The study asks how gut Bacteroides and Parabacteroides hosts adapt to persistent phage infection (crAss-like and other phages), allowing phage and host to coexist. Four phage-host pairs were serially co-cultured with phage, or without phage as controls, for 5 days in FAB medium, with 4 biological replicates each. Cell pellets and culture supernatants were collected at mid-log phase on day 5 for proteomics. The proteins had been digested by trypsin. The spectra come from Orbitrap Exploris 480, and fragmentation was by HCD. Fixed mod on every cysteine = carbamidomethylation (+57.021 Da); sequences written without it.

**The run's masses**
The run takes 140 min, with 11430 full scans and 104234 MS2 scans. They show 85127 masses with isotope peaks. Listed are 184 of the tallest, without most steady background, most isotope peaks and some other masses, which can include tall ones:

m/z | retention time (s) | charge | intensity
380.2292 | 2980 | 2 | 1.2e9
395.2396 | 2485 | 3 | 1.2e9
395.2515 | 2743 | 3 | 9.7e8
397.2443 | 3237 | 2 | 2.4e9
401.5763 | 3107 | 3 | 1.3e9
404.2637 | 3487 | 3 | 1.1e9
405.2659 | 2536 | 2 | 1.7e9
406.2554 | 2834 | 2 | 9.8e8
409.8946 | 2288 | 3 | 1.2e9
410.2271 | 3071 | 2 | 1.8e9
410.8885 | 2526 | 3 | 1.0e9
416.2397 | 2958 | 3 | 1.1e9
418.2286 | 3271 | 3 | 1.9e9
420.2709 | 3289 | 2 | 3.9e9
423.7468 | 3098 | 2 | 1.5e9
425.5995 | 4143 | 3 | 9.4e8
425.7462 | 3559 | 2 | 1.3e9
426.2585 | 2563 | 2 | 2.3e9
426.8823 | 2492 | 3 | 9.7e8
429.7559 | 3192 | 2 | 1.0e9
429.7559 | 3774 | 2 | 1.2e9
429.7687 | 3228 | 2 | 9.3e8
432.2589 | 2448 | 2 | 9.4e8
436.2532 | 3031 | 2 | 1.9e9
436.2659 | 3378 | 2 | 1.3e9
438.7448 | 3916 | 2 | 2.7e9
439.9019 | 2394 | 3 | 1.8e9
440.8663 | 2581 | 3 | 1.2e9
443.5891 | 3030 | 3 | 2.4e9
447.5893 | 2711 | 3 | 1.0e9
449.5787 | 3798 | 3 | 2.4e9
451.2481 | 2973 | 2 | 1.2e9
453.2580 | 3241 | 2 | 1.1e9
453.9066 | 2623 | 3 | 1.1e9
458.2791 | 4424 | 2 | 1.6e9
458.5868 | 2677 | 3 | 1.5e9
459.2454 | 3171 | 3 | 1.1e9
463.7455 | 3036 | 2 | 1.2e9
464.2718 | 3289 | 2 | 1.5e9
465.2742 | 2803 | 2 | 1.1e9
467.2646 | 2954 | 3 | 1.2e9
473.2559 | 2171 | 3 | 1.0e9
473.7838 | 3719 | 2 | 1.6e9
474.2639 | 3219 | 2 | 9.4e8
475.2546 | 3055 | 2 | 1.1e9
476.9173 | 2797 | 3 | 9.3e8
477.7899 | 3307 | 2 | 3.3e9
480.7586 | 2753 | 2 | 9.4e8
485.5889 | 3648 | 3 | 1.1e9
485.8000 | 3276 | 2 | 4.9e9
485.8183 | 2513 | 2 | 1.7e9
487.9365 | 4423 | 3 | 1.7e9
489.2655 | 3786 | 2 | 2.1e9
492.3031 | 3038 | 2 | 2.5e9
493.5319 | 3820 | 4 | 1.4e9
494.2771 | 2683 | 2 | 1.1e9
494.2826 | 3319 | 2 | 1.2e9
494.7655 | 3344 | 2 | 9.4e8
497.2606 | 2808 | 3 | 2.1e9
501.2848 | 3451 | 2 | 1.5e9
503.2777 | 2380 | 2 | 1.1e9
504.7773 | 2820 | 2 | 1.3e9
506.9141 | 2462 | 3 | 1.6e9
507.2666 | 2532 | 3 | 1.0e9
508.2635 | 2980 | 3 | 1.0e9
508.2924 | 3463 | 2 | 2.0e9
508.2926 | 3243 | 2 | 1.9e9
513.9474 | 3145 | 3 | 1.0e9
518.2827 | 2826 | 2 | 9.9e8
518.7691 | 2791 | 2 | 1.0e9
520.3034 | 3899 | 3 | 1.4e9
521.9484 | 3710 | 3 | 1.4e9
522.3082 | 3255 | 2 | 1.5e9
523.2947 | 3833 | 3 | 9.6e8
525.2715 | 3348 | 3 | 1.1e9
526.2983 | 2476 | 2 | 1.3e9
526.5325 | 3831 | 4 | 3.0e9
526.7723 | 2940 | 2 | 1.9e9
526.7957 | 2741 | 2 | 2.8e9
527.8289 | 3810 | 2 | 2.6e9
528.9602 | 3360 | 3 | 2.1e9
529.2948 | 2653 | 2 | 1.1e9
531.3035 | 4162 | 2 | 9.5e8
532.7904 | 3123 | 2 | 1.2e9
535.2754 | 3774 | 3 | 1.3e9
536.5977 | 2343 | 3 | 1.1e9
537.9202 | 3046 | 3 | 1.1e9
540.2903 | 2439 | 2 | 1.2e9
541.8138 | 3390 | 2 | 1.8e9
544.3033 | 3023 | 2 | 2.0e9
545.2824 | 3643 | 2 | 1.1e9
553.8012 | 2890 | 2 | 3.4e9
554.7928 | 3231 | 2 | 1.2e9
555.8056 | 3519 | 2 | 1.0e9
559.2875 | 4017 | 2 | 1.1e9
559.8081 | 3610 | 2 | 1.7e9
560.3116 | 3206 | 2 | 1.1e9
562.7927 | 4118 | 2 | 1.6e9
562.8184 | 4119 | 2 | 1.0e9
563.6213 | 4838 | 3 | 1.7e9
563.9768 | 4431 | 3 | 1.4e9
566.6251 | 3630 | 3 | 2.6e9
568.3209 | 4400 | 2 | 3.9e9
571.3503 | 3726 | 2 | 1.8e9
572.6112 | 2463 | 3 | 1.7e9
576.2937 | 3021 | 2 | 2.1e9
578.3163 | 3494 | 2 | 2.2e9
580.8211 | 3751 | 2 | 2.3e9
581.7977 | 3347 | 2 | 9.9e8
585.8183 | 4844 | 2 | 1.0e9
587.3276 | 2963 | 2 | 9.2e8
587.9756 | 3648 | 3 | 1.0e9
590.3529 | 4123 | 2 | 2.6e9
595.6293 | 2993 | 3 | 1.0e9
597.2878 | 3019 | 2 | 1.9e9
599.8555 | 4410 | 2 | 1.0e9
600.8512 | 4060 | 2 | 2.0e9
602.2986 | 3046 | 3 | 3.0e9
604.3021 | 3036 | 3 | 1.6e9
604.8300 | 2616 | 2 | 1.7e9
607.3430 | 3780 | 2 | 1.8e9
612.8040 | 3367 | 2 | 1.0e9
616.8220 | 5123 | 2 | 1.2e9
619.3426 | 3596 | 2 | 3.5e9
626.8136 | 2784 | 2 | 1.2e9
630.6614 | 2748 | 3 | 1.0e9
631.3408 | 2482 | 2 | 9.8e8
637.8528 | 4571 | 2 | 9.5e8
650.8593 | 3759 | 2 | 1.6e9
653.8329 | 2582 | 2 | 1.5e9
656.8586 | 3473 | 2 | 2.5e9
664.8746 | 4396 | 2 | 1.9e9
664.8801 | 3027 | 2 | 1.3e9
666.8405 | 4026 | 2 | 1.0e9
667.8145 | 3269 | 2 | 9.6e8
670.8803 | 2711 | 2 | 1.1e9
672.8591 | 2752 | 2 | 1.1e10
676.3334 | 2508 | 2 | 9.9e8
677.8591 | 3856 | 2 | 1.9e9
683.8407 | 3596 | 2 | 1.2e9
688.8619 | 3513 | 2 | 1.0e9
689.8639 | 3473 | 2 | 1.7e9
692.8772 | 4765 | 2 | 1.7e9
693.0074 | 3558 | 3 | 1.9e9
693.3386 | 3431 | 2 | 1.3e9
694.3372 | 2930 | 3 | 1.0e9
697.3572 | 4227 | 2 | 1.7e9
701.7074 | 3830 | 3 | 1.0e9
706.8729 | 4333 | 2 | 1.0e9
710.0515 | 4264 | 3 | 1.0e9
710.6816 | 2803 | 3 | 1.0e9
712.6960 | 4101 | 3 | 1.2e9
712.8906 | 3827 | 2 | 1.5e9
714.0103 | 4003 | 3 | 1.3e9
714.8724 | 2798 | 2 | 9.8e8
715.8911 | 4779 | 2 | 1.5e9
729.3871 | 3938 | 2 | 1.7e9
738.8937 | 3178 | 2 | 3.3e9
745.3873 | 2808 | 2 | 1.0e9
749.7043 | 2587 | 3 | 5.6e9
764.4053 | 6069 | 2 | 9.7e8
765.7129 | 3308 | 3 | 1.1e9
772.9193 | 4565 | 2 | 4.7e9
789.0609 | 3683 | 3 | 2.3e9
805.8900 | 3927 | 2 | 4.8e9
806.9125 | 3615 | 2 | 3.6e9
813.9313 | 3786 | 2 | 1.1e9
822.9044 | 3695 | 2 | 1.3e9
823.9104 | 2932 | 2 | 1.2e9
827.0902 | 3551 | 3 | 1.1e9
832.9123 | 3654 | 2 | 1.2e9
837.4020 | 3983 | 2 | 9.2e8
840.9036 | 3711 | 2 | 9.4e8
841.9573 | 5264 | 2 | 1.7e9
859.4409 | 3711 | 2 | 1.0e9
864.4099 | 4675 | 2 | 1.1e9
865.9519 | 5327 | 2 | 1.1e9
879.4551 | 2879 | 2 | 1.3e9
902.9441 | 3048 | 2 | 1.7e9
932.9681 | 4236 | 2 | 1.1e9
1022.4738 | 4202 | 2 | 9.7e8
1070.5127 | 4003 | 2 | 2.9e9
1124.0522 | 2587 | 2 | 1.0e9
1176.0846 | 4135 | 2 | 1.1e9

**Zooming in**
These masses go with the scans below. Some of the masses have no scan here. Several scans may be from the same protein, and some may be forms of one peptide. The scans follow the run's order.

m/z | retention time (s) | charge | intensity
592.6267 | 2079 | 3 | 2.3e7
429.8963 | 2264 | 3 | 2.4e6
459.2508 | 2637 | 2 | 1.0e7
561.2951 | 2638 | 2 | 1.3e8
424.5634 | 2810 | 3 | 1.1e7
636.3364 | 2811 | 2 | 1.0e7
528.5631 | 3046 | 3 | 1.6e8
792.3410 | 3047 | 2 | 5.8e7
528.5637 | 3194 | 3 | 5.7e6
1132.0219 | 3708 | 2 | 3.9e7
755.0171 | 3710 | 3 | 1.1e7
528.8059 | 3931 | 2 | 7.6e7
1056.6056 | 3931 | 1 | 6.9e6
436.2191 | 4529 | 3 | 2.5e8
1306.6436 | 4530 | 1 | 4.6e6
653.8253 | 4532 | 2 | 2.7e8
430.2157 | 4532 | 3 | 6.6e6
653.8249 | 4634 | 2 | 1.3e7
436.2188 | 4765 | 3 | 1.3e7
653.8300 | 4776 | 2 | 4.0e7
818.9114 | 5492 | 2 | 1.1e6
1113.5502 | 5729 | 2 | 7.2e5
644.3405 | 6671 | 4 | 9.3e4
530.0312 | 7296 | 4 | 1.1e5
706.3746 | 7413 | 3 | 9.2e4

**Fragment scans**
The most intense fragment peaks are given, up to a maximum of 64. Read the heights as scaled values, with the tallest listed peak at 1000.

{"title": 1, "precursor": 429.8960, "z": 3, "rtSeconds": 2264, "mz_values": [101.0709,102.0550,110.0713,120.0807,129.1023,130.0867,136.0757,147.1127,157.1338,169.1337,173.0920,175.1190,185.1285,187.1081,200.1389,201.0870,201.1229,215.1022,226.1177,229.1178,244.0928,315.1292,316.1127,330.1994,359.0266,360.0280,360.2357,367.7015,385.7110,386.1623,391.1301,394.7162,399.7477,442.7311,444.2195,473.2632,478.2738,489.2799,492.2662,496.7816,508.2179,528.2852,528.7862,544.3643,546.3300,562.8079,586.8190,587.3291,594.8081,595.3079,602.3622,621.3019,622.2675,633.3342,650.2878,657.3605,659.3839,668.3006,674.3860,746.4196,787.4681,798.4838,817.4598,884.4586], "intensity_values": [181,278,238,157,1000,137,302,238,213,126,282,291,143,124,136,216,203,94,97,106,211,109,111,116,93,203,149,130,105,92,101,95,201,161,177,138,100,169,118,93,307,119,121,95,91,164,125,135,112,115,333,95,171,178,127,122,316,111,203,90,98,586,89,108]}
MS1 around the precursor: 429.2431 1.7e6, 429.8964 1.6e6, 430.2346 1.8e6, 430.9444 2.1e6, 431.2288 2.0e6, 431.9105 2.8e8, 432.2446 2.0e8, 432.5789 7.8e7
First choice: VDQM[+15.9949]PVLEGKR - 0.99
Protein: Translation initiation factor IF-3 (infC, A0A6N2RVD3, Bacteroides intestinalis)
Fragment annotation:
* 798.4838 = y7
* 602.3622 = y5
* 175.1190 = y1
* 102.0550 = imm E
* 399.7477 = y7^2
* 101.0709 = imm Q
* 489.2799 = y4
* 562.8079 = y10-CH4SO^2
* 360.2357 = y3
* 473.2632 = y8^2
* 187.1081 = a2
* 528.7862 = y9-H2O^2 13C
* 528.2852 = y9-H2O^2
* 595.3079 = y10^2 13C
* 594.8081 = y10^2
* 391.1301 = internal-DQM[+15.9949]
* 215.1022 = b2

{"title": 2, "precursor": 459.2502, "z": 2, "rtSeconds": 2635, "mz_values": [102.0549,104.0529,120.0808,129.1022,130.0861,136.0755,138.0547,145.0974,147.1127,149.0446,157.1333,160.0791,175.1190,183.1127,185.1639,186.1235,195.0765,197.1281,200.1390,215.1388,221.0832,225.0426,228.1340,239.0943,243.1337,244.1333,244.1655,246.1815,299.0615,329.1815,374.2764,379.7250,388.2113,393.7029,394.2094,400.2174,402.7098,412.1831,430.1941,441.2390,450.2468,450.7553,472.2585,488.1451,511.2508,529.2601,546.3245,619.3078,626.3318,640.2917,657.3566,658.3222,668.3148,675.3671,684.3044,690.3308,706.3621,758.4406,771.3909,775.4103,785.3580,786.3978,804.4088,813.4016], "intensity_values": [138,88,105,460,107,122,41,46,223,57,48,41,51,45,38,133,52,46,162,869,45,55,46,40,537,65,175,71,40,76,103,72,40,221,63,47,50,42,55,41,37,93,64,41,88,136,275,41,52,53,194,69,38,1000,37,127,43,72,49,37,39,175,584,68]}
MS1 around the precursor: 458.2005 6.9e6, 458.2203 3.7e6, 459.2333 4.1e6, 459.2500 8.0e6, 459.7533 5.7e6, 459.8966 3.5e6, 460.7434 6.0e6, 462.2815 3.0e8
First choice: LEEGDKVK - 0.99
Protein: Translation initiation factor IF-3 (infC, A0A6N2RVD3, Bacteroides intestinalis)
Fragment annotation:
* 675.3671 = y6
* 215.1388 = a2
* 804.4088 = y7
* 243.1337 = b2
* 129.1022 = y1-H2O
* 546.3245 = y5
* 147.1127 = y1
* 393.7029 = y7-H2O^2
* 657.3566 = y6-H2O
* 786.3978 = y7-H2O
* 102.0549 = imm E
* 130.0861 = y1-NH3
* 374.2764 = y3
* 329.1815 = y6-H2O^2
* 246.1815 = y2
* 430.1941 = internal-EGDK
* 402.7098 = y7^2
* 771.3909 = b7
* 400.2174 = internal-GDKV
* 450.2468 = prec-H2O^2

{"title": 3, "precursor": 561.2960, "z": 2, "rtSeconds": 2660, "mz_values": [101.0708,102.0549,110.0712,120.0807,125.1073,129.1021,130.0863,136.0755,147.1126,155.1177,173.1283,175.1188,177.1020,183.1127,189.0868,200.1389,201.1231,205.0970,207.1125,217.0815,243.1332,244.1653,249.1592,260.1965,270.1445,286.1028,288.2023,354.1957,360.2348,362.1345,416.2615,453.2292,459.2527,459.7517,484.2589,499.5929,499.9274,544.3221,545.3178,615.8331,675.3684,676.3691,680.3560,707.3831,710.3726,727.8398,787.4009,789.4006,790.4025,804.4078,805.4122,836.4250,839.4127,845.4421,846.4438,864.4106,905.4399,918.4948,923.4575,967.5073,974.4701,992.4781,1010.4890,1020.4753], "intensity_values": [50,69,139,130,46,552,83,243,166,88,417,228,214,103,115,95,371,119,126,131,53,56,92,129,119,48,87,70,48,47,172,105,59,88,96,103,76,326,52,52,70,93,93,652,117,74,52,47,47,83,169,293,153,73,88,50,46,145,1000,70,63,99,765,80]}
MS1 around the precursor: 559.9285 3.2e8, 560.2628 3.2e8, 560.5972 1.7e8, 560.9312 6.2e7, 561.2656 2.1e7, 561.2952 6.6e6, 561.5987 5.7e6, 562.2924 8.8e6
Compared with scan 2, the neutral mass is about 204.09 Da heavier. The two peak together, so the shorter may have broken off the longer in the ion source. Recurring here: scan 2's y1, y6 and y7.
First choice: GFLEEGDKVK - 0.90
Protein: Translation initiation factor IF-3 (infC, A0A6N2RVD3, Bacteroides intestinalis)
Fragment annotation:
* 129.1021 = y1-H2O
* 177.1020 = a2
* 147.1126 = y1
* 120.0807 = imm F
* 205.0970 = b2
* 130.0863 = y1-NH3
* 804.4078 = y7
* 675.3684 = y6
* 102.0549 = imm E
* 459.2527 = y8^2

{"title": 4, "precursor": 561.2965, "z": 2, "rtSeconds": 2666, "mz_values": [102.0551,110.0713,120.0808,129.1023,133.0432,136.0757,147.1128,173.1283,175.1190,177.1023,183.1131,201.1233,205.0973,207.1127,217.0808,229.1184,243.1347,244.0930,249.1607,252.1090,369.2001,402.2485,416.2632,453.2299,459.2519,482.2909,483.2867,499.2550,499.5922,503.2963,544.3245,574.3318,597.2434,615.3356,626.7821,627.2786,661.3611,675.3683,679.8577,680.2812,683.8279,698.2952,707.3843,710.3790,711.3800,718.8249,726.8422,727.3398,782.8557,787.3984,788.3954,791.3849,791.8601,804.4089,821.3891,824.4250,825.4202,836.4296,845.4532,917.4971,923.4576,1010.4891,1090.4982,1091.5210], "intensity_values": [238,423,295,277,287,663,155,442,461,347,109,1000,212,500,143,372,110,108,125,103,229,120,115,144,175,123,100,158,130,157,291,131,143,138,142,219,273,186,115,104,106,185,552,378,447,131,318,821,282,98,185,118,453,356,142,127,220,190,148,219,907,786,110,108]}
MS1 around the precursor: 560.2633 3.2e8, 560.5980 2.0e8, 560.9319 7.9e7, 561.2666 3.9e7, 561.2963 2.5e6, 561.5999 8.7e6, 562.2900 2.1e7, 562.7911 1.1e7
The same precursor as scan 3 and at about the same time. Shared peaks include scan 3's b2, y1, y6, y7 and y8^2.
First choice: GFLEEGDKVK - 0.90
Protein: Translation initiation factor IF-3 (infC, A0A6N2RVD3, Bacteroides intestinalis)
Fragment annotation:
* 804.4089 = y7
* 177.1023 = a2
* 120.0808 = imm F
* 129.1023 = y1-H2O
* 102.0551 = imm E
* 917.4971 = y8
* 205.0973 = b2
* 675.3683 = y6
* 459.2519 = y8^2
* 147.1128 = y1
Likely also present: HGCLETYCSATGVAR [z=3] - y1 175.1190, y4 402.2485, y5 503.2963, y6 574.3318, b5 597.2434, y7 661.3611, b6 698.2952, y8 821.3891

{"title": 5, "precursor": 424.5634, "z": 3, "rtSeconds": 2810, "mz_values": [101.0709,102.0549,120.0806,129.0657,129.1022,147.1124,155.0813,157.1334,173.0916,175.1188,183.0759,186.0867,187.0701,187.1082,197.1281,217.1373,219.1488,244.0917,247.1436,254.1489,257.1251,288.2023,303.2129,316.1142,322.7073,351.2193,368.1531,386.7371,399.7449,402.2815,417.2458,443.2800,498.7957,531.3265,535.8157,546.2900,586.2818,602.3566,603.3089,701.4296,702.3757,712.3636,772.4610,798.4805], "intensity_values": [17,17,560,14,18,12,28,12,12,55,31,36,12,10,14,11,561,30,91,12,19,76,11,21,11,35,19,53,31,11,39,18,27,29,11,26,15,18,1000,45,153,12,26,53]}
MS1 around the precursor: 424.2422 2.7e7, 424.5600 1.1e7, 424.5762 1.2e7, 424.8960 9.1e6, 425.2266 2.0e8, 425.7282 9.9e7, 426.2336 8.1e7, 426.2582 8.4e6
Against scan 1, this peptide measures about 16.00 Da lighter. The peaks in common include scan 1's y1, y5, y7 and y7^2.
First choice: VDQMPVLEGKR - 0.90
Protein: Translation initiation factor IF-3 (infC, A0A6N2RVD3, Bacteroides intestinalis)
Fragment annotation:
* 175.1188 = y1
* 798.4805 = y7
* 701.4296 = y6
* 351.2193 = y6^2
* 399.7449 = y7^2
* 602.3566 = y5
* 101.0709 = imm Q
* 102.0549 = imm E
* 303.2129 = y2
* 187.1082 = a2
Likely also present: FVGEEIR [z=2] - b2 247.1436, y2 288.2023, y3 417.2458, y4 546.2900, y5 603.3089, y6 702.3757

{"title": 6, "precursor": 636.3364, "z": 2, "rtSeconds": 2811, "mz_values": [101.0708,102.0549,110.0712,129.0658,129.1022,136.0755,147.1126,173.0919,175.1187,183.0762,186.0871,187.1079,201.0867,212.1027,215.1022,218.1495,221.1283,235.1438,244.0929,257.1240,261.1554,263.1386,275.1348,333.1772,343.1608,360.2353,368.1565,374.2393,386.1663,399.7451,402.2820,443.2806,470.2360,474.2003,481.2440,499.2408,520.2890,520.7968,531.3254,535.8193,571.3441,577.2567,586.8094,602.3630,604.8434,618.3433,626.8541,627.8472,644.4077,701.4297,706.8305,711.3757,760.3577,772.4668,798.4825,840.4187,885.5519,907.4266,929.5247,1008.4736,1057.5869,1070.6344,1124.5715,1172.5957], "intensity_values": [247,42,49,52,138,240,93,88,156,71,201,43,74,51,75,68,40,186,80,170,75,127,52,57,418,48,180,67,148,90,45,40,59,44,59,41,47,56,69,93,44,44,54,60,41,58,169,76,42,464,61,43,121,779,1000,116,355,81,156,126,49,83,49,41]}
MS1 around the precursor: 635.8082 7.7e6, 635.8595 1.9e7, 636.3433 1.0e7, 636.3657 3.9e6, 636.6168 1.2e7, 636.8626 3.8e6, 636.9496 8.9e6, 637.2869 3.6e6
Same neutral mass as scan 5, in a different charge state and at about the same time. Shared peaks include that scan's y1, y5, y6, y7 and y7^2.
First choice: VDQMPVLEGKR - 0.90
Protein: Translation initiation factor IF-3 (infC, A0A6N2RVD3, Bacteroides intestinalis)
Fragment annotation:
* 798.4825 = y7
* 701.4297 = y6
* 343.1608 = b3
* 101.0708 = imm Q
* 929.5247 = y8
* 175.1187 = y1
* 399.7451 = y7^2
* 215.1022 = b2
* 602.3630 = y5
* 586.8094 = y10^2
* 1057.5869 = y9
* 360.2353 = y3
* 520.2890 = y9-H2O^2
* 474.2003 = b4
* 187.1079 = a2
* 102.0549 = imm E
Likely also present: AGM[+15.9949]GYCGAGNIEQLHDAK [z=3] - b2 129.0658, y1 147.1126, y2 218.1495, y3 333.1772, y4 470.2360, y6 711.3757, y7 840.4187, y10 1124.5715

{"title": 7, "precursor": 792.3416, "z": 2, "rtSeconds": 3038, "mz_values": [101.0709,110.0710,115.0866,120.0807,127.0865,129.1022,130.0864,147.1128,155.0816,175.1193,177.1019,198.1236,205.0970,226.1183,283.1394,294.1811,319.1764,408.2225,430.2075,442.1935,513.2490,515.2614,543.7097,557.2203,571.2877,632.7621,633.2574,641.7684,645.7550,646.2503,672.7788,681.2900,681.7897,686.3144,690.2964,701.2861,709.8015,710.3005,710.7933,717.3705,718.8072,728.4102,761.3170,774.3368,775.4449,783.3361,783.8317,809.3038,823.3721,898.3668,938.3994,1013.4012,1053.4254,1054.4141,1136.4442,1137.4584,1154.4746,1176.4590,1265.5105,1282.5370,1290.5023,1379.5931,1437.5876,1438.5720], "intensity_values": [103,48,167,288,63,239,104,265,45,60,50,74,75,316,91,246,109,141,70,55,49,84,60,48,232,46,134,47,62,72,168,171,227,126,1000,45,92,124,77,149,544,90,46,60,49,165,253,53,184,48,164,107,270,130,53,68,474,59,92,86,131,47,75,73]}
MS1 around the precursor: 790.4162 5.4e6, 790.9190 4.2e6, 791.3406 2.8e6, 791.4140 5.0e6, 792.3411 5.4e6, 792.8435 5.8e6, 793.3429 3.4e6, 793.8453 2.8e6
First choice: FGPQTDDHDYNFK - 0.99
Protein: Translation initiation factor IF-3 (infC, A0A6N2RVD3, Bacteroides intestinalis)
Fragment annotation:
* 690.2964 = y11^2
* 718.8072 = y12^2
* 1154.4746 = y9
* 226.1183 = internal-PQ
* 120.0807 = imm F
* 1053.4254 = y8
* 147.1128 = y1
* 783.8317 = prec-NH3^2
* 294.1811 = y2
* 129.1022 = y1-H2O
* 571.2877 = y4
* 681.7897 = y11-NH3^2
* 823.3721 = y6
* 681.2900 = y11-H2O^2
* 783.3361 = prec-H2O^2
* 938.3994 = y7
* 408.2225 = y3
* 633.2574 = y10-NH3^2
* 1290.5023 = b11
* 686.3144 = y5
* 710.3005 = y12-NH3^2
* 1013.4012 = b9
* 130.0864 = y1-NH3
* 101.0709 = imm Q
* 1265.5105 = y10-NH3
* 709.8015 = y12-H2O^2
* 283.1394 = internal-GPQ
* 1282.5370 = y10
* 205.0970 = b2
* 198.1236 = internal-PQ-CO
* 430.2075 = b4
* 1137.4584 = y9-NH3
* 127.0865 = internal-GP-CO
* 645.7550 = b11^2
* 1176.4590 = b10
* 442.1935 = internal-PQTD
* 177.1019 = a2
* 513.2490 = b5-H2O
* 898.3668 = b8
* 110.0710 = imm H
* 557.2203 = internal-PQTDD
* 641.7684 = y10^2
* 1379.5931 = y11
* 761.3170 = b7
* 632.7621 = y10-H2O^2
* 155.0816 = internal-GP

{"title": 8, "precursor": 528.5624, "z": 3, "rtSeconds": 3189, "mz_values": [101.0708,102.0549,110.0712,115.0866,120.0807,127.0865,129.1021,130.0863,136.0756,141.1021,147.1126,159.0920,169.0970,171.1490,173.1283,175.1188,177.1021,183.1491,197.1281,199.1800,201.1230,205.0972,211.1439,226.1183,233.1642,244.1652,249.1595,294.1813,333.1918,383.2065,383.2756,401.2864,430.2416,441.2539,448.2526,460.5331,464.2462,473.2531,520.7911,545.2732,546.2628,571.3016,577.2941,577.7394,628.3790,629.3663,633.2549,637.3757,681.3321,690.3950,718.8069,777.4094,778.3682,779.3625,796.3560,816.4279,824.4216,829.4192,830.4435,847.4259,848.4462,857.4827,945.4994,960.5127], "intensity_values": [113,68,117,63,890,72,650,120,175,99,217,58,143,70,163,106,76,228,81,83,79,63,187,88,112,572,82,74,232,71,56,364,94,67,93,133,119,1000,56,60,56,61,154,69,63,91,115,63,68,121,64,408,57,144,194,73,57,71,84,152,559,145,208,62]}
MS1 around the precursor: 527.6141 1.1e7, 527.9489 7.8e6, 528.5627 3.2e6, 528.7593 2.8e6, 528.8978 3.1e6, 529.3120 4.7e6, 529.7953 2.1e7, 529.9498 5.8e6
Same neutral mass as scan 7, in a different charge state, but 3 min later. Recurring here: that scan's b2, y1, y2 and y12^2.
First choice: FGPQTDDHDYNFK - 0.90
Protein: Translation initiation factor IF-3 (infC, A0A6N2RVD3, Bacteroides intestinalis)
Fragment annotation:
* 120.0807 = imm F
* 129.1021 = y1-H2O
* 147.1126 = y1
* 136.0756 = imm Y
* 460.5331 = y11^3
* 130.0863 = y1-NH3
* 110.0712 = imm H
* 633.2549 = y10-NH3^2
* 101.0708 = imm Q
* 177.1021 = a2
* 294.1813 = y2
* 577.7394 = y9^2
* 718.8069 = y12^2
* 205.0972 = b2

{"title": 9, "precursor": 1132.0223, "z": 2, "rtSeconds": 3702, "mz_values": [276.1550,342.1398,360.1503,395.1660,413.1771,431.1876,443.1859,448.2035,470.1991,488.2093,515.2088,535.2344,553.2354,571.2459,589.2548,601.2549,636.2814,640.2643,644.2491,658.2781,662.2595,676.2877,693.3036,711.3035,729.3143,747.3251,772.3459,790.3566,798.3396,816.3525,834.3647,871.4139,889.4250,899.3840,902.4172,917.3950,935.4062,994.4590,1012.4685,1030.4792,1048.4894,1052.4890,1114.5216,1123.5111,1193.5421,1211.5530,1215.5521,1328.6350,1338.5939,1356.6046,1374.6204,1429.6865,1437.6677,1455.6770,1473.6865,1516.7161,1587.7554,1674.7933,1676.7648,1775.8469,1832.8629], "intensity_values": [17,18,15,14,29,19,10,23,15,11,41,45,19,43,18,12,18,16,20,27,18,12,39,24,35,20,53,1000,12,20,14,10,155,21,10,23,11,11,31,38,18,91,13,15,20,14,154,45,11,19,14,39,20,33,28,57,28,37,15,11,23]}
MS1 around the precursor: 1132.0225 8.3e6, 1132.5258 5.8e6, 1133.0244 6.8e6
First choice: GASGSAGTSASTIYYVPGTSGDEK - 0.99
Protein: Uncharacterized protein (DWZ95_11715, A0A3E4KTU7, Bacteroides intestinalis)
Fragment annotation:
* 790.3566 = y8
* 889.4250 = y9
* 1215.5521 = y11
* 1052.4890 = y10
* 1516.7161 = y14
* 772.3459 = y8-H2O
* 1328.6350 = y12
* 535.2344 = y5
* 571.2459 = b8-H2O
* 515.2088 = internal-PGTSGD
* 1429.6865 = y13
* 693.3036 = y7
* 1030.4792 = b13-H2O
* 1674.7933 = y16
* 729.3143 = b10-H2O
* 1455.6770 = b16-H2O
* 413.1771 = b6-H2O
* 1587.7554 = y15
* 1473.6865 = b16
* 658.2781 = b9-H2O
* 1832.8629 = y18
* 448.2035 = y4
* 917.3950 = b12-H2O
* 747.3251 = b10
* 1193.5421 = b14-H2O
* 816.3525 = b11-H2O
* 431.1876 = b6
* 1356.6046 = b15-H2O
* 636.2814 = y6
* 1048.4894 = b13
* 342.1398 = b5-H2O
* 589.2548 = b8
* 276.1550 = y2
* 470.1991 = b7-H2O
* 360.1503 = b5
* 1123.5111 = prec-NH3^2
* 834.3647 = b11
* 1374.6204 = b15
* 1211.5530 = b14
* 676.2877 = b9
* 488.2093 = b7
* 935.4062 = b12
* 1775.8469 = y17
* 871.4139 = y9-H2O

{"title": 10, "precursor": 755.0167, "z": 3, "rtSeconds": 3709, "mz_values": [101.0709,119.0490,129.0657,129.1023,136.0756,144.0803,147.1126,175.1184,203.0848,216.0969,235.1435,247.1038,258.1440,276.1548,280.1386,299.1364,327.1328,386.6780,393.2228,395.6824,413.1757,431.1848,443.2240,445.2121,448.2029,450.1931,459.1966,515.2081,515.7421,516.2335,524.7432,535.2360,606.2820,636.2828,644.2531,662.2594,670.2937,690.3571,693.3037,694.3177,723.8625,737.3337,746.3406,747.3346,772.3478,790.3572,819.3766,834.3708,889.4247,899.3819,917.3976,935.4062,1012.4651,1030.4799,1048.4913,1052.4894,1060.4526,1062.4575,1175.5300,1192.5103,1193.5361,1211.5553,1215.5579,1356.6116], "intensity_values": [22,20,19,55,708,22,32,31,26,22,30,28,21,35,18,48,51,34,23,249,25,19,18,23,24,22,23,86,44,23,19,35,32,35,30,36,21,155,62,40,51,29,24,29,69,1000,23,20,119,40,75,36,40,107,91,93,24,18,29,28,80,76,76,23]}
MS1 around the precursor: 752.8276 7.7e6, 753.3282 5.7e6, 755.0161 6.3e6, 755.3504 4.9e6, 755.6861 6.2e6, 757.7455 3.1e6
The same neutral mass as scan 9, in a different charge state and at about the same time. Shared peaks include that scan's y4, y5, y6, y7, y8, y9, y10 and y11.
First choice: GASGSAGTSASTIYYVPGTSGDEK - 0.99
Protein: Uncharacterized protein (DWZ95_11715, A0A3E4KTU7, Bacteroides intestinalis)
Fragment annotation:
* 790.3572 = y8
* 136.0756 = imm Y
* 395.6824 = y8^2
* 889.4247 = y9
* 1030.4799 = b13-H2O
* 1052.4894 = y10
* 1048.4913 = b13
* 515.2081 = internal-PGTSGD
* 1193.5361 = b14-H2O
* 1211.5553 = b14
* 1215.5579 = y11
* 917.3976 = b12-H2O
* 772.3478 = y8-H2O
* 693.3037 = y7
* 129.1023 = y1-H2O
* 327.1328 = internal-YY
* 299.1364 = internal-YY-CO
* 935.4062 = b12
* 535.2360 = y5
* 276.1548 = y2
* 636.2828 = y6
* 386.6780 = y8-H2O^2
* 147.1126 = y1
* 413.1757 = b6-H2O
* 448.2029 = y4
* 445.2121 = y9^2
* 1356.6116 = b15-H2O
* 101.0709 = a2
* 216.0969 = b3
* 258.1440 = y2-H2O
* 431.1848 = b6
* 129.0657 = b2

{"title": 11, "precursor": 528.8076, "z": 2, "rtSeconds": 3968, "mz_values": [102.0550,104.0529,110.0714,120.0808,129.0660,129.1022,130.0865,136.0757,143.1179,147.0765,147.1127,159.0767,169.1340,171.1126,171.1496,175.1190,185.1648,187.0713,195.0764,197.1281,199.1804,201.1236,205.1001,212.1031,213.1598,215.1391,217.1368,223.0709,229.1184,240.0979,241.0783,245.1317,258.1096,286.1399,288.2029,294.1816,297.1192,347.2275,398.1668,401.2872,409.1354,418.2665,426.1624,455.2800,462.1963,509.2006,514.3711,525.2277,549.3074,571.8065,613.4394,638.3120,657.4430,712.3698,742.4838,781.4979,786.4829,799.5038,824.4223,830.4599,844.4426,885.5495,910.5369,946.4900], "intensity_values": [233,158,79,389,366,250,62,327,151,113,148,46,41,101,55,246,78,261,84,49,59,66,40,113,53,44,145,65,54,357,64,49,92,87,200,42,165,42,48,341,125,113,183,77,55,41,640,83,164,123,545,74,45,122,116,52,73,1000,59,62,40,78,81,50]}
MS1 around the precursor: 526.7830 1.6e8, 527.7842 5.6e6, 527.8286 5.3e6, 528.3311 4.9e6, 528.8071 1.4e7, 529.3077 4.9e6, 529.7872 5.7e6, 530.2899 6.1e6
First choice: EQGEVLLLR - 0.99
Protein: Translation initiation factor IF-3 (infC, A0A6N2RVD3, Bacteroides intestinalis)
Fragment annotation:
* 799.5038 = y7
* 514.3711 = y4
* 613.4394 = y5
* 240.0979 = b2-H2O
* 401.2872 = y3
* 187.0713 = internal-GE
* 175.1190 = y1
* 102.0550 = a1
* 288.2029 = y2
* 426.1624 = b4-H2O
* 297.1192 = b3-H2O
* 742.4838 = y6
* 258.1096 = b2
* 286.1399 = internal-GEV
* 525.2277 = b5-H2O
* 910.5369 = y8-NH3
* 185.1648 = internal-VL-CO
* 455.2800 = y8-H2O^2
* 638.3120 = b6-H2O
* 201.1236 = internal-EV-CO
* 229.1184 = internal-EV
* 213.1598 = internal-VL
* 781.4979 = y7-H2O
* 159.0767 = internal-GE-CO

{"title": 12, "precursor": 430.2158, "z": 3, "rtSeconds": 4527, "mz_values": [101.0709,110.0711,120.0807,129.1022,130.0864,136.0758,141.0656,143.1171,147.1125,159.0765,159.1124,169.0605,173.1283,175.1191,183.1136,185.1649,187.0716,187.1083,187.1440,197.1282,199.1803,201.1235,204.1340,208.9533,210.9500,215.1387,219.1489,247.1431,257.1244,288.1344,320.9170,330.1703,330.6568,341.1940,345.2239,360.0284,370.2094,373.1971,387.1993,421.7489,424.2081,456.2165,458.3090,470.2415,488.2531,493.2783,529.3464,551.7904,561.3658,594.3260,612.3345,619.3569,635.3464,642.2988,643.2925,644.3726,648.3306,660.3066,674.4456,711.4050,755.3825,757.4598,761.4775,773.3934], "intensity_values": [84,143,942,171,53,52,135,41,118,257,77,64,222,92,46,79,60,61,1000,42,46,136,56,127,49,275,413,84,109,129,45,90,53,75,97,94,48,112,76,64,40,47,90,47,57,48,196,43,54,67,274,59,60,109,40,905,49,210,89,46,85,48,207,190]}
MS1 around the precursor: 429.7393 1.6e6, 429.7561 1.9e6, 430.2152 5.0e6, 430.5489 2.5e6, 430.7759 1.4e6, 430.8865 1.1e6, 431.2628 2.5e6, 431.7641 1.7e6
First choice: DAFT[-18.0106]VLGFDHGK - 0.70; or D[-18.0106]AFTVLGFDHGK - 0.15
Too few site-determining ions to place the modification firmly.
Protein: Uncharacterized protein (DWZ95_11715, A0A3E4KTU7, Bacteroides intestinalis)
Fragment annotation for the leading candidate:
* 120.0807 = imm F
* 159.0765 = a2
* 660.3066 = y6
* 773.3934 = y7
* 129.1022 = y1-H2O
* 110.0711 = imm H
* 147.1125 = y1
* 642.2988 = y6-H2O
* 755.3825 = y7-H2O
* 387.1993 = y7^2
* 341.1940 = y3
* 169.0605 = b2-H2O
* 187.1083 = y2-NH3
* 187.0716 = b2
* 204.1340 = y2
* 130.0864 = y1-NH3
* 330.6568 = y6^2
* 456.2165 = y4
* 551.7904 = y10^2
* 643.2925 = y6-NH3
* 424.2081 = prec-H2O^3

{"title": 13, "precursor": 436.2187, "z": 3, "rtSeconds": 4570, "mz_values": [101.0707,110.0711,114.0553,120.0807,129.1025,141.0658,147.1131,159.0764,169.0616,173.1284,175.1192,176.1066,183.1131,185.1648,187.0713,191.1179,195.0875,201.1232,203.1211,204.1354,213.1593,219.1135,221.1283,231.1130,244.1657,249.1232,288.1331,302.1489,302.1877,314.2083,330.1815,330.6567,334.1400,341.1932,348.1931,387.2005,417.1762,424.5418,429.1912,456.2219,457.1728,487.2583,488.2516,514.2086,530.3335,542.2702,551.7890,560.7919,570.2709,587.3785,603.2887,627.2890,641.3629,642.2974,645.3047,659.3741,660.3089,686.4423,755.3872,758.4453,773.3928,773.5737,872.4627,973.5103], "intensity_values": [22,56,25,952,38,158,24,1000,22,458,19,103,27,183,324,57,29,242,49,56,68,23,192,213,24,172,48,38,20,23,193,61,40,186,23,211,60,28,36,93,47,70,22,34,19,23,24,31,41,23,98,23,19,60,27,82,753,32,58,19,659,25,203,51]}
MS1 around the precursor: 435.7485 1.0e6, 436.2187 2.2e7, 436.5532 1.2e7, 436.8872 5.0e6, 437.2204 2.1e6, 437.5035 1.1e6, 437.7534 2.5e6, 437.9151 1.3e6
First choice: DAFTVLGFDHGK - 0.99
Protein: Uncharacterized protein (DWZ95_11715, A0A3E4KTU7, Bacteroides intestinalis)
Fragment annotation:
* 159.0764 = a2
* 120.0807 = imm F
* 660.3089 = y6
* 773.3928 = y7
* 173.1284 = internal-TV-CO
* 187.0713 = b2
* 201.1232 = internal-TV
* 231.1130 = internal-FT-H2O
* 387.2005 = y7^2
* 872.4627 = y8
* 330.1815 = internal-FTV-H2O
* 221.1283 = internal-FT-CO
* 341.1932 = y3
* 185.1648 = internal-VL-CO
* 249.1232 = internal-FT
* 603.2887 = y5
* 456.2219 = y4
* 487.2583 = y9^2
* 213.1593 = internal-VL
* 330.6567 = y6^2
* 417.1762 = b4-H2O
* 642.2974 = y6-H2O
* 755.3872 = y7-H2O
* 191.1179 = internal-AF-CO
* 204.1354 = y2
* 110.0711 = imm H
* 973.5103 = y9
* 334.1400 = b3
* 129.1025 = y1-H2O
* 302.1489 = y5^2
* 560.7919 = y10^2
* 195.0875 = internal-HG
* 183.1131 = internal-TV-H2O
* 551.7890 = y10-H2O^2
* 147.1131 = y1
* 348.1931 = internal-FTV
* 219.1135 = internal-AF
* 314.2083 = internal-TVL
* 169.0616 = b2-H2O

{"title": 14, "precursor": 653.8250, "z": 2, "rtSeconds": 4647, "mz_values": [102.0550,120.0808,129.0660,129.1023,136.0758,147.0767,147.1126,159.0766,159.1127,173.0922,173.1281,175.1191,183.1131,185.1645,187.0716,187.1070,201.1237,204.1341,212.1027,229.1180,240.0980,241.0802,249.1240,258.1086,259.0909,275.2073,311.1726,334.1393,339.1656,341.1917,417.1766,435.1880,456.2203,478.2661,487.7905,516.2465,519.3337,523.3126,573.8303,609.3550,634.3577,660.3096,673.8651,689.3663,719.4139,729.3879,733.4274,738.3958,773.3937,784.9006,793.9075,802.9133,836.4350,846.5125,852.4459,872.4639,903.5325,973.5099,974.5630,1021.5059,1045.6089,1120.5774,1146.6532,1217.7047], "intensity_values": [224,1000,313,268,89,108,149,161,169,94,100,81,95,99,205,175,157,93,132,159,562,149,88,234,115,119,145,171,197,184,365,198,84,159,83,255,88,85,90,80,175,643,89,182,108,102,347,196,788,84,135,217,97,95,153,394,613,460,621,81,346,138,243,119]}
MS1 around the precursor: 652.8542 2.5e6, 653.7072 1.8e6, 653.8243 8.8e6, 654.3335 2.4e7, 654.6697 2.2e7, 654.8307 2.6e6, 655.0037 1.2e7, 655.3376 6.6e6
Same neutral mass as scan 13, in a different charge state. The peaks in common include scan 13's y1, y2, y3, y4, y6, y7, y8 and y9.
First choice: DAFTVLGFDHGK - 0.99
Protein: Uncharacterized protein (DWZ95_11715, A0A3E4KTU7, Bacteroides intestinalis)
Fragment annotation:
* 120.0808 = imm F
* 773.3937 = y7
* 660.3096 = y6
* 973.5099 = y9
* 872.4639 = y8
* 417.1766 = b4-H2O
* 129.1023 = y1-H2O
* 516.2465 = b5-H2O
* 187.0716 = b2
* 435.1880 = b4
* 341.1917 = y3
* 187.1070 = y2-NH3
* 334.1393 = b3
* 159.0766 = a2
* 147.1126 = y1
* 1120.5774 = y10
* 204.1341 = y2
* 456.2203 = y4
Likely also present: EQVEEEATAAGIVDMIKK [z=3] - b2 258.1086, y2 275.2073, y4 519.3337, y5 634.3577, y6 733.4274, y7 846.5125, y8 903.5325, y9 974.5630, y10 1045.6089, y11 1146.6532

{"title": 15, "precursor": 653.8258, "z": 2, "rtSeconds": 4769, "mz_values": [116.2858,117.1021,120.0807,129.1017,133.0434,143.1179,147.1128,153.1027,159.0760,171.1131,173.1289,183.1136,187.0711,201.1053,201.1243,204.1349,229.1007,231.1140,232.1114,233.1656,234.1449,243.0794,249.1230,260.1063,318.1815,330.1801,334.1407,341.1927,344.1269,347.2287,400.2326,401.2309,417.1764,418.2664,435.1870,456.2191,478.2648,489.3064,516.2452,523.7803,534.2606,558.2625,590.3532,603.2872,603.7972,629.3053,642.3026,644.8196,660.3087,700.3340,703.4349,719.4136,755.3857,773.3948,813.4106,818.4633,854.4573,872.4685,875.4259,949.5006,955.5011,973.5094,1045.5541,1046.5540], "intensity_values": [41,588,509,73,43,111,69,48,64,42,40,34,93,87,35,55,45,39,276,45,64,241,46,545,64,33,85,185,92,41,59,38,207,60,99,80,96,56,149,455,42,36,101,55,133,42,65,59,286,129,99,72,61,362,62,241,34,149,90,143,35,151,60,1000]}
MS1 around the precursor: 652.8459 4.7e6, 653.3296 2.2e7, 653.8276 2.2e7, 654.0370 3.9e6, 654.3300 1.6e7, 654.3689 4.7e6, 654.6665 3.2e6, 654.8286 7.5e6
Same precursor as scan 14, but 2 min later. The peaks in common include scan 14's y1, y2, y3, y4, y6, y7, y8 and y9.
First choice: DAFTVLGFDHGK - 0.99
Protein: Uncharacterized protein (DWZ95_11715, A0A3E4KTU7, Bacteroides intestinalis)
Fragment annotation:
* 120.0807 = imm F
* 773.3948 = y7
* 660.3087 = y6
* 417.1764 = b4-H2O
* 341.1927 = y3
* 973.5094 = y9
* 516.2452 = b5-H2O
* 872.4685 = y8
* 435.1870 = b4
* 187.0711 = b2
* 334.1407 = b3
* 456.2191 = y4
* 129.1017 = y1-H2O
* 147.1128 = y1
* 642.3026 = y6-H2O
* 159.0760 = a2
* 318.1815 = internal-LGF
* 755.3857 = y7-H2O
* 644.8196 = prec-H2O^2
* 603.2872 = y5
* 204.1349 = y2
* 534.2606 = b5
* 955.5011 = y9-H2O
* 854.4573 = y8-H2O
Likely also present: VCPMDLTAALSK [z=2] - y2 234.1449, b2 260.1063, y3 347.2287, y4 418.2664, y5 489.3064, y6 590.3532, y7 703.4349, y8 818.4633, y9 949.5006, y10 1046.5540

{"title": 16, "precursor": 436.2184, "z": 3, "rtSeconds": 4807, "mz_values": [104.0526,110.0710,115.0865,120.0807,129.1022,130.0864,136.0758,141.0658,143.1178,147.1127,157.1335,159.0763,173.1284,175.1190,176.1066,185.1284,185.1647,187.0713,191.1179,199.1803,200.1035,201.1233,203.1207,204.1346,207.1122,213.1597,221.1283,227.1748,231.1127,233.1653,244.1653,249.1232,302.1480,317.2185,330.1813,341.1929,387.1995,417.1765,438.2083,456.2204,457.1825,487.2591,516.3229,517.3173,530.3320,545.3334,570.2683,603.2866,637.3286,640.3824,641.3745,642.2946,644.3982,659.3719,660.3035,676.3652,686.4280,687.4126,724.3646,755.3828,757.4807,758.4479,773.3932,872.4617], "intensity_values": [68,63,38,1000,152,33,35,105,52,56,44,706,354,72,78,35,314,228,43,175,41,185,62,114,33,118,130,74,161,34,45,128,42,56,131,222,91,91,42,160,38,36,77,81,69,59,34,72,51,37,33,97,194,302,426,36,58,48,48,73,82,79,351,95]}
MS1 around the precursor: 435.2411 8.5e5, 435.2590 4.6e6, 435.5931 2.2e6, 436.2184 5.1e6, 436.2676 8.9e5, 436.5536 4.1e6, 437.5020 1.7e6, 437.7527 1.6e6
Same precursor as scan 13, but 4 min later. Recurring here: that scan's y4, y5, y5^2, y6, y7, y7^2, y8 and y9^2.
First choice: DAFTVLGFDHGK - 0.99
Protein: Uncharacterized protein (DWZ95_11715, A0A3E4KTU7, Bacteroides intestinalis)
Fragment annotation:
* 120.0807 = imm F
* 159.0763 = a2
* 660.3035 = y6
* 173.1284 = internal-TV-CO
* 773.3932 = y7
* 185.1647 = internal-VL-CO
* 187.0713 = b2
* 341.1929 = y3
* 201.1233 = internal-TV
* 231.1127 = internal-FT-H2O
* 456.2204 = y4
* 129.1022 = y1-H2O
* 221.1283 = internal-FT-CO
* 249.1232 = internal-FT
* 213.1597 = internal-VL
* 204.1346 = y2
* 642.2946 = y6-H2O
* 872.4617 = y8
* 387.1995 = y7^2
* 417.1765 = b4-H2O
* 755.3828 = y7-H2O
* 603.2866 = y5
* 110.0710 = imm H
* 147.1127 = y1
* 438.2083 = y4-H2O
* 302.1480 = y5^2
* 457.1825 = internal-GFDH
* 487.2591 = y9^2
* 130.0864 = y1-NH3

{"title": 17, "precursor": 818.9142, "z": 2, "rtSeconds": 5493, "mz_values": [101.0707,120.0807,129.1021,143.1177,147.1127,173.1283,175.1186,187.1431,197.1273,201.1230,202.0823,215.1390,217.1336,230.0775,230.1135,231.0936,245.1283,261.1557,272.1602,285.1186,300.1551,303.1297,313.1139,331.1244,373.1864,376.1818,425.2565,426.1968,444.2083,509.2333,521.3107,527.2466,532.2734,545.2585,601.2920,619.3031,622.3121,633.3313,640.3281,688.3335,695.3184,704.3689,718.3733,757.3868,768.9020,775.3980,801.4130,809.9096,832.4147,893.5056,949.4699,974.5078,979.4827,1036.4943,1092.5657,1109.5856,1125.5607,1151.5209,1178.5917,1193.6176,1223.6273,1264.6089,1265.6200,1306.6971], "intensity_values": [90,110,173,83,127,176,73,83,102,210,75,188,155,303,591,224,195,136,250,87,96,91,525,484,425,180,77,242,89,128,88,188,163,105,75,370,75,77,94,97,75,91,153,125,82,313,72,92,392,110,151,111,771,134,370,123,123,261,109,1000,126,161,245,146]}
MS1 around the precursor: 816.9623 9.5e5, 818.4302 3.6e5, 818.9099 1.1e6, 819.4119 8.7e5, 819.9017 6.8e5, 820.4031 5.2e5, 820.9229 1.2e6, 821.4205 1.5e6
First choice: DNTITLFNVSGVDGGK - 0.99
Protein: Uncharacterized protein (DWZ95_11715, A0A3E4KTU7, Bacteroides intestinalis)
Fragment annotation:
* 1193.6176 = y12
* 979.4827 = y10
* 313.1139 = b3-H2O
* 331.1244 = b3
* 832.4147 = y9
* 1092.5657 = y11
* 619.3031 = y7
* 230.0775 = b2
* 426.1968 = b4-H2O
* 215.1390 = internal-TI
* 527.2466 = b5-H2O
* 376.1818 = y4
* 129.1021 = y1-H2O
* 532.2734 = y6
* 718.3733 = y8
* 1306.6971 = y13
* 261.1557 = y3
* 147.1127 = y1
* 120.0807 = imm F
* 545.2585 = b5
* 197.1273 = internal-TI-H2O
* 640.3281 = b6-H2O
* 809.9096 = prec-H2O^2
* 303.1297 = a3
* 444.2083 = b4
* 187.1431 = internal-TI-CO
* 601.2920 = y7-H2O
* 202.0823 = a2

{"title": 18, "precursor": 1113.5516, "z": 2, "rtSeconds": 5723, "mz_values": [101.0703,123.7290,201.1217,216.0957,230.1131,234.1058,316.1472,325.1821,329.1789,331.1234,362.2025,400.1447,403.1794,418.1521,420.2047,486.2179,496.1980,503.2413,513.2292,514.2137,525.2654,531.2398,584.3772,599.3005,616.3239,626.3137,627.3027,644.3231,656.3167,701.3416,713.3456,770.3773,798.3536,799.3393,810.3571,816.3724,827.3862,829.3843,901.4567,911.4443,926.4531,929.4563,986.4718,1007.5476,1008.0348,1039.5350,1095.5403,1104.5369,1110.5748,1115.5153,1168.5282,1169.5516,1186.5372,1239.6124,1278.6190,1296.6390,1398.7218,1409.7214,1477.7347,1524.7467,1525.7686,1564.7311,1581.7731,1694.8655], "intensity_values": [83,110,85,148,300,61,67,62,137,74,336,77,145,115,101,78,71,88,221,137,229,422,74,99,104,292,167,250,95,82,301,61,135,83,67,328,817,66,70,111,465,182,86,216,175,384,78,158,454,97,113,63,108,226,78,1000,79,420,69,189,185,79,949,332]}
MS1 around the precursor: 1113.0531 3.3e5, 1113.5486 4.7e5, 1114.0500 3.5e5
First choice: no reliable match

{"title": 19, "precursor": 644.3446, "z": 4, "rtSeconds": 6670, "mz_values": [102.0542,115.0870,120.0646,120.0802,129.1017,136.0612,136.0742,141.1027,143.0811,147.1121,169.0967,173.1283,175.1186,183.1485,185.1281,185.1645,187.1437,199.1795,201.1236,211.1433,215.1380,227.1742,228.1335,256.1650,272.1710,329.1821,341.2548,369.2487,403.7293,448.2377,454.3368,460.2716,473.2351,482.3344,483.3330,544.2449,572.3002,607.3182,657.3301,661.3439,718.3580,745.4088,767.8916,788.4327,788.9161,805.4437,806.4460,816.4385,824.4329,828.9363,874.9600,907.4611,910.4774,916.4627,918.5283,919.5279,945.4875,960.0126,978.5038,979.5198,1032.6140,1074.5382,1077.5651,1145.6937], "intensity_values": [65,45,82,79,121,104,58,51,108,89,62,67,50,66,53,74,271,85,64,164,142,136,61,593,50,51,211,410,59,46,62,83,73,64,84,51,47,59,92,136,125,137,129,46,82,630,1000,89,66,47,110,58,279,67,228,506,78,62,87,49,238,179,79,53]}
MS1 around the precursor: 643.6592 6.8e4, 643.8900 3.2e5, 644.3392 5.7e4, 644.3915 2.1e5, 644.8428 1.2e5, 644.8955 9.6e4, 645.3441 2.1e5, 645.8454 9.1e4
First choice: no confident match
Part of the spectrum fits: AALILPFLDVSK [z=2] - b2 143.0811, y1 147.1121, b3 256.1650, b4 369.2487, y4 448.2377, b5 482.3344, y7 805.4437, y8 918.5283

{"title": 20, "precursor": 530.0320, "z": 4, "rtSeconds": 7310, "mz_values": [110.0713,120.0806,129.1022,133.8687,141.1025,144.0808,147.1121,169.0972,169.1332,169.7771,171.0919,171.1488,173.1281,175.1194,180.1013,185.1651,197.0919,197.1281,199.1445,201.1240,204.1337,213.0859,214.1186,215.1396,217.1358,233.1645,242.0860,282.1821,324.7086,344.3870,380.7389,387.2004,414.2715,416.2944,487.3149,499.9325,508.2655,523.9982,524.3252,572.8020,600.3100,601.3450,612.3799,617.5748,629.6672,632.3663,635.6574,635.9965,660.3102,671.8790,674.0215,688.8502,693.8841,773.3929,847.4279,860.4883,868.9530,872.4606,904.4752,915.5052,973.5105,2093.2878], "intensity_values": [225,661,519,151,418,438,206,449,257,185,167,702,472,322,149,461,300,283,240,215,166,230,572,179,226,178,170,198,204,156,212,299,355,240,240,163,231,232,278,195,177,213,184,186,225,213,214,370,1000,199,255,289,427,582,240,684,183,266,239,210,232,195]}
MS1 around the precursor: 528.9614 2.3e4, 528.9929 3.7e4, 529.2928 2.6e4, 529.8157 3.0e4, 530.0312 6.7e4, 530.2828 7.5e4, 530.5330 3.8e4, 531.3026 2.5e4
Compared with scan 15, this peptide measures about 810.46 Da heavier. Shared peaks include that scan's y1, y2, y6, y7, y8 and y9.
First choice: VNPATISKDAFTVLGFDHGK - 0.90
Protein: Uncharacterized protein (DWZ95_11715, A0A3E4KTU7, Bacteroides intestinalis)
Fragment annotation:
* 660.3102 = y6
* 120.0806 = imm F
* 773.3929 = y7
* 214.1186 = b2
* 129.1022 = y1-H2O
* 197.0919 = b2-NH3
* 387.2004 = y7^2
* 872.4606 = y8
* 973.5105 = y9
* 110.0713 = imm H
* 147.1121 = y1
* 572.8020 = b11^2
* 204.1337 = y2

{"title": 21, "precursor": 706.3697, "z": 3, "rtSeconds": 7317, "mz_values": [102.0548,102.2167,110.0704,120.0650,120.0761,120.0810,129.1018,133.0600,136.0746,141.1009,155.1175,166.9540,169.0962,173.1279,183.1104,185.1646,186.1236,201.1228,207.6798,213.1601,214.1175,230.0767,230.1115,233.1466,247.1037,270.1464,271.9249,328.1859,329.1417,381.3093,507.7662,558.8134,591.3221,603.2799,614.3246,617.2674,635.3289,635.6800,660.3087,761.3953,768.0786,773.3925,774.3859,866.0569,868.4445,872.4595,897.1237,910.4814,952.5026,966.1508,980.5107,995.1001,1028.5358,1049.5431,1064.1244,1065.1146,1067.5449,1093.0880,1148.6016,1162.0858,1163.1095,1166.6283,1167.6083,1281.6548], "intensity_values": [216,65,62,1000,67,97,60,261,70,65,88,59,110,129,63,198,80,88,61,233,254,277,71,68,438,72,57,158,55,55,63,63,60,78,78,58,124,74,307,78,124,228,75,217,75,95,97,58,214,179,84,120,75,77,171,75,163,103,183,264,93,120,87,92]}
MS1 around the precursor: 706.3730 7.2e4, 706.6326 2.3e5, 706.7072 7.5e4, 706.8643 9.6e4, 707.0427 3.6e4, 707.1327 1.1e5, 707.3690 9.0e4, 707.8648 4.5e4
Same neutral mass as scan 20, in a different charge state and at about the same time. The peaks in common include scan 20's b2, y6, y7 and y8.
First choice: VNPATISKDAFTVLGFDHGK - 0.90
Protein: Uncharacterized protein (DWZ95_11715, A0A3E4KTU7, Bacteroides intestinalis)
Fragment annotation:
* 660.3087 = y6
* 214.1175 = b2
* 773.3925 = y7
* 952.5026 = y18^2
* 635.3289 = y18^3
* 120.0810 = imm F
* 872.4595 = y8
* 980.5107 = b10-NH3
* 186.1236 = a2
* 603.2799 = y5
* 614.3246 = b12-H2O^2
* 761.3953 = y14^2
* 868.4445 = y16^2
* 270.1464 = internal-PAT
* 110.0704 = imm H
* 129.1018 = y1-H2O

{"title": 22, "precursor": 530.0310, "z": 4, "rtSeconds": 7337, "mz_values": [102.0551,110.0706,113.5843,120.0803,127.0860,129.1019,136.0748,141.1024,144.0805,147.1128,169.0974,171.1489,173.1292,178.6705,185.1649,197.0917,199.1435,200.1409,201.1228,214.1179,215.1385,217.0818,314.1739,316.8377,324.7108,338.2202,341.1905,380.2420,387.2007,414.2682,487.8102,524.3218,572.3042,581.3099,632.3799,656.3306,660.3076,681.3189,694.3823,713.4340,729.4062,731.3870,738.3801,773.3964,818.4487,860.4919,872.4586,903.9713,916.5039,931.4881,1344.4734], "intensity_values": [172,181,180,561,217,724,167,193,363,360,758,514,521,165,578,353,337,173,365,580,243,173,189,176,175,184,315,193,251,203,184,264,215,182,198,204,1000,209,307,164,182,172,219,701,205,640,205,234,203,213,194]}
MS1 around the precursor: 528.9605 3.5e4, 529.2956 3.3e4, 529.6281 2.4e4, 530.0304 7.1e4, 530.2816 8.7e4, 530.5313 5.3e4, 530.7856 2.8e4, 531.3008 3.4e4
The same precursor as scan 20 and at about the same time. Shared peaks include that scan's b2, y1, y6, y7, y7^2 and y8.
First choice: VNPATISKDAFTVLGFDHGK - 0.90
Protein: Uncharacterized protein (DWZ95_11715, A0A3E4KTU7, Bacteroides intestinalis)
Fragment annotation:
* 660.3076 = y6
* 129.1019 = y1-H2O
* 773.3964 = y7
* 214.1179 = b2
* 120.0803 = imm F
* 147.1128 = y1
* 197.0917 = b2-NH3
* 341.1905 = y3
* 387.2007 = y7^2
* 903.9713 = y17^2
* 872.4586 = y8
* 729.4062 = b14^2
* 110.0706 = imm H

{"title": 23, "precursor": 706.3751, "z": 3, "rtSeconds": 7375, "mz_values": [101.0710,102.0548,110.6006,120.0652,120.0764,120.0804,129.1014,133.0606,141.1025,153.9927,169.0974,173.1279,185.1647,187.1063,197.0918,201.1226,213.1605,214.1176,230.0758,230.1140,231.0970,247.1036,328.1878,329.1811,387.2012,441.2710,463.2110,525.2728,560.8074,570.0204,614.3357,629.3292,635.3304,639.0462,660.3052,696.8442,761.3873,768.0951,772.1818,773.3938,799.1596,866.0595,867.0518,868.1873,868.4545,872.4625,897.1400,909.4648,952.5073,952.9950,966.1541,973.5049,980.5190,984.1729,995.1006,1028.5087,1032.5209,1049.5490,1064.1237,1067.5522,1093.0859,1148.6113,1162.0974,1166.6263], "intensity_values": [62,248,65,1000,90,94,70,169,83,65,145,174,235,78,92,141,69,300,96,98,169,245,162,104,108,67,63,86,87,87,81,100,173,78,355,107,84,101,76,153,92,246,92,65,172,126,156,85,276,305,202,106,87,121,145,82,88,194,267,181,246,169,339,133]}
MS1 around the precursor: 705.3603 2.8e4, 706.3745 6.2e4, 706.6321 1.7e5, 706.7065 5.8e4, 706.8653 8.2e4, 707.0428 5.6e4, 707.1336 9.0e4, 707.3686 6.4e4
Same neutral mass as scan 20, at another charge. Recurring here: scan 20's b2, y6, y7, y7^2, y8 and y9.
First choice: VNPATISKDAFTVLGFDHGK - 0.90
Protein: Uncharacterized protein (DWZ95_11715, A0A3E4KTU7, Bacteroides intestinalis)
Fragment annotation:
* 660.3052 = y6
* 214.1176 = b2
* 952.5073 = y18^2
* 635.3304 = y18^3
* 868.4545 = y16^2
* 773.3938 = y7
* 872.4625 = y8
* 387.2012 = y7^2
* 973.5049 = y9
* 120.0804 = imm F
* 197.0918 = b2-NH3
* 909.4648 = b9-NH3
* 761.3873 = y14^2
* 187.1063 = y2-NH3
* 129.1014 = y1-H2O
Likely also present: VLDLIAHM[+15.9949]ASVNN [z=2] - y1 133.0606, b2 213.1605, y2 247.1036, b3 328.1878, b4 441.2710, b9 980.5190, b10 1067.5522, b11 1166.6263

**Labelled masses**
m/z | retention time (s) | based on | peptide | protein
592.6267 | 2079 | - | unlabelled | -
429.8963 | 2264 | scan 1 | VDQM[+15.9949]PVLEGKR | infC
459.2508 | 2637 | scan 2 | LEEGDKVK | infC
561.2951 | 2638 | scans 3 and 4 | GFLEEGDKVK | infC
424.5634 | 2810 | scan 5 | VDQMPVLEGKR | infC
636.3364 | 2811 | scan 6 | VDQMPVLEGKR | infC
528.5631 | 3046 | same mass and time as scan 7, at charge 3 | FGPQTDDHDYNFK | infC
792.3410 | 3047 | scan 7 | FGPQTDDHDYNFK | infC
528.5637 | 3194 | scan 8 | FGPQTDDHDYNFK | infC
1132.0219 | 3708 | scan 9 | GASGSAGTSASTIYYVPGTSGDEK | Uncharacterized protein (A0A3E4KTU7)
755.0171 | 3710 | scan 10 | GASGSAGTSASTIYYVPGTSGDEK | Uncharacterized protein (A0A3E4KTU7)
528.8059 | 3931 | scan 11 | EQGEVLLLR | infC
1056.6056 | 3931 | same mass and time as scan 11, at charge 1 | EQGEVLLLR | infC
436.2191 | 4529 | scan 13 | DAFTVLGFDHGK | Uncharacterized protein (A0A3E4KTU7)
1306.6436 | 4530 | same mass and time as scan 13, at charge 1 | DAFTVLGFDHGK | Uncharacterized protein (A0A3E4KTU7)
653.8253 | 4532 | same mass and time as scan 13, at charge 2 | DAFTVLGFDHGK | Uncharacterized protein (A0A3E4KTU7)
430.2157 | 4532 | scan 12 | DAFT[-18.0106]VLGFDHGK (site uncertain) | Uncharacterized protein (A0A3E4KTU7)
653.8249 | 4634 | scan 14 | DAFTVLGFDHGK | Uncharacterized protein (A0A3E4KTU7)
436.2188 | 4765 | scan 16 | DAFTVLGFDHGK | Uncharacterized protein (A0A3E4KTU7)
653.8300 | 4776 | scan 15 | DAFTVLGFDHGK | Uncharacterized protein (A0A3E4KTU7)
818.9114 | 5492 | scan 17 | DNTITLFNVSGVDGGK | Uncharacterized protein (A0A3E4KTU7)
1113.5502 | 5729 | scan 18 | unlabelled | -
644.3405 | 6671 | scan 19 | unlabelled | -
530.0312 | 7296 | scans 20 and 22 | VNPATISKDAFTVLGFDHGK | Uncharacterized protein (A0A3E4KTU7)
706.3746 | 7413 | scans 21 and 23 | VNPATISKDAFTVLGFDHGK | Uncharacterized protein (A0A3E4KTU7)

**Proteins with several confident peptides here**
- Scans 1, 2, 3, 4, 5, 6, 7, 8 and 11: 5 peptides of Translation initiation factor IF-3 (infC, A0A6N2RVD3, Bacteroides intestinalis). These scans cover residues 109-121, 127-136, 150-158 and 169-179 of its 213 residues.
- Scans 9, 10, 12, 13, 14, 15, 16, 17, 20, 21, 22 and 23: 4 peptides of Uncharacterized protein (DWZ95_11715, A0A3E4KTU7, Bacteroides intestinalis). These scans cover residues 120-143, 178-193 and 268-287 of its 1072 residues.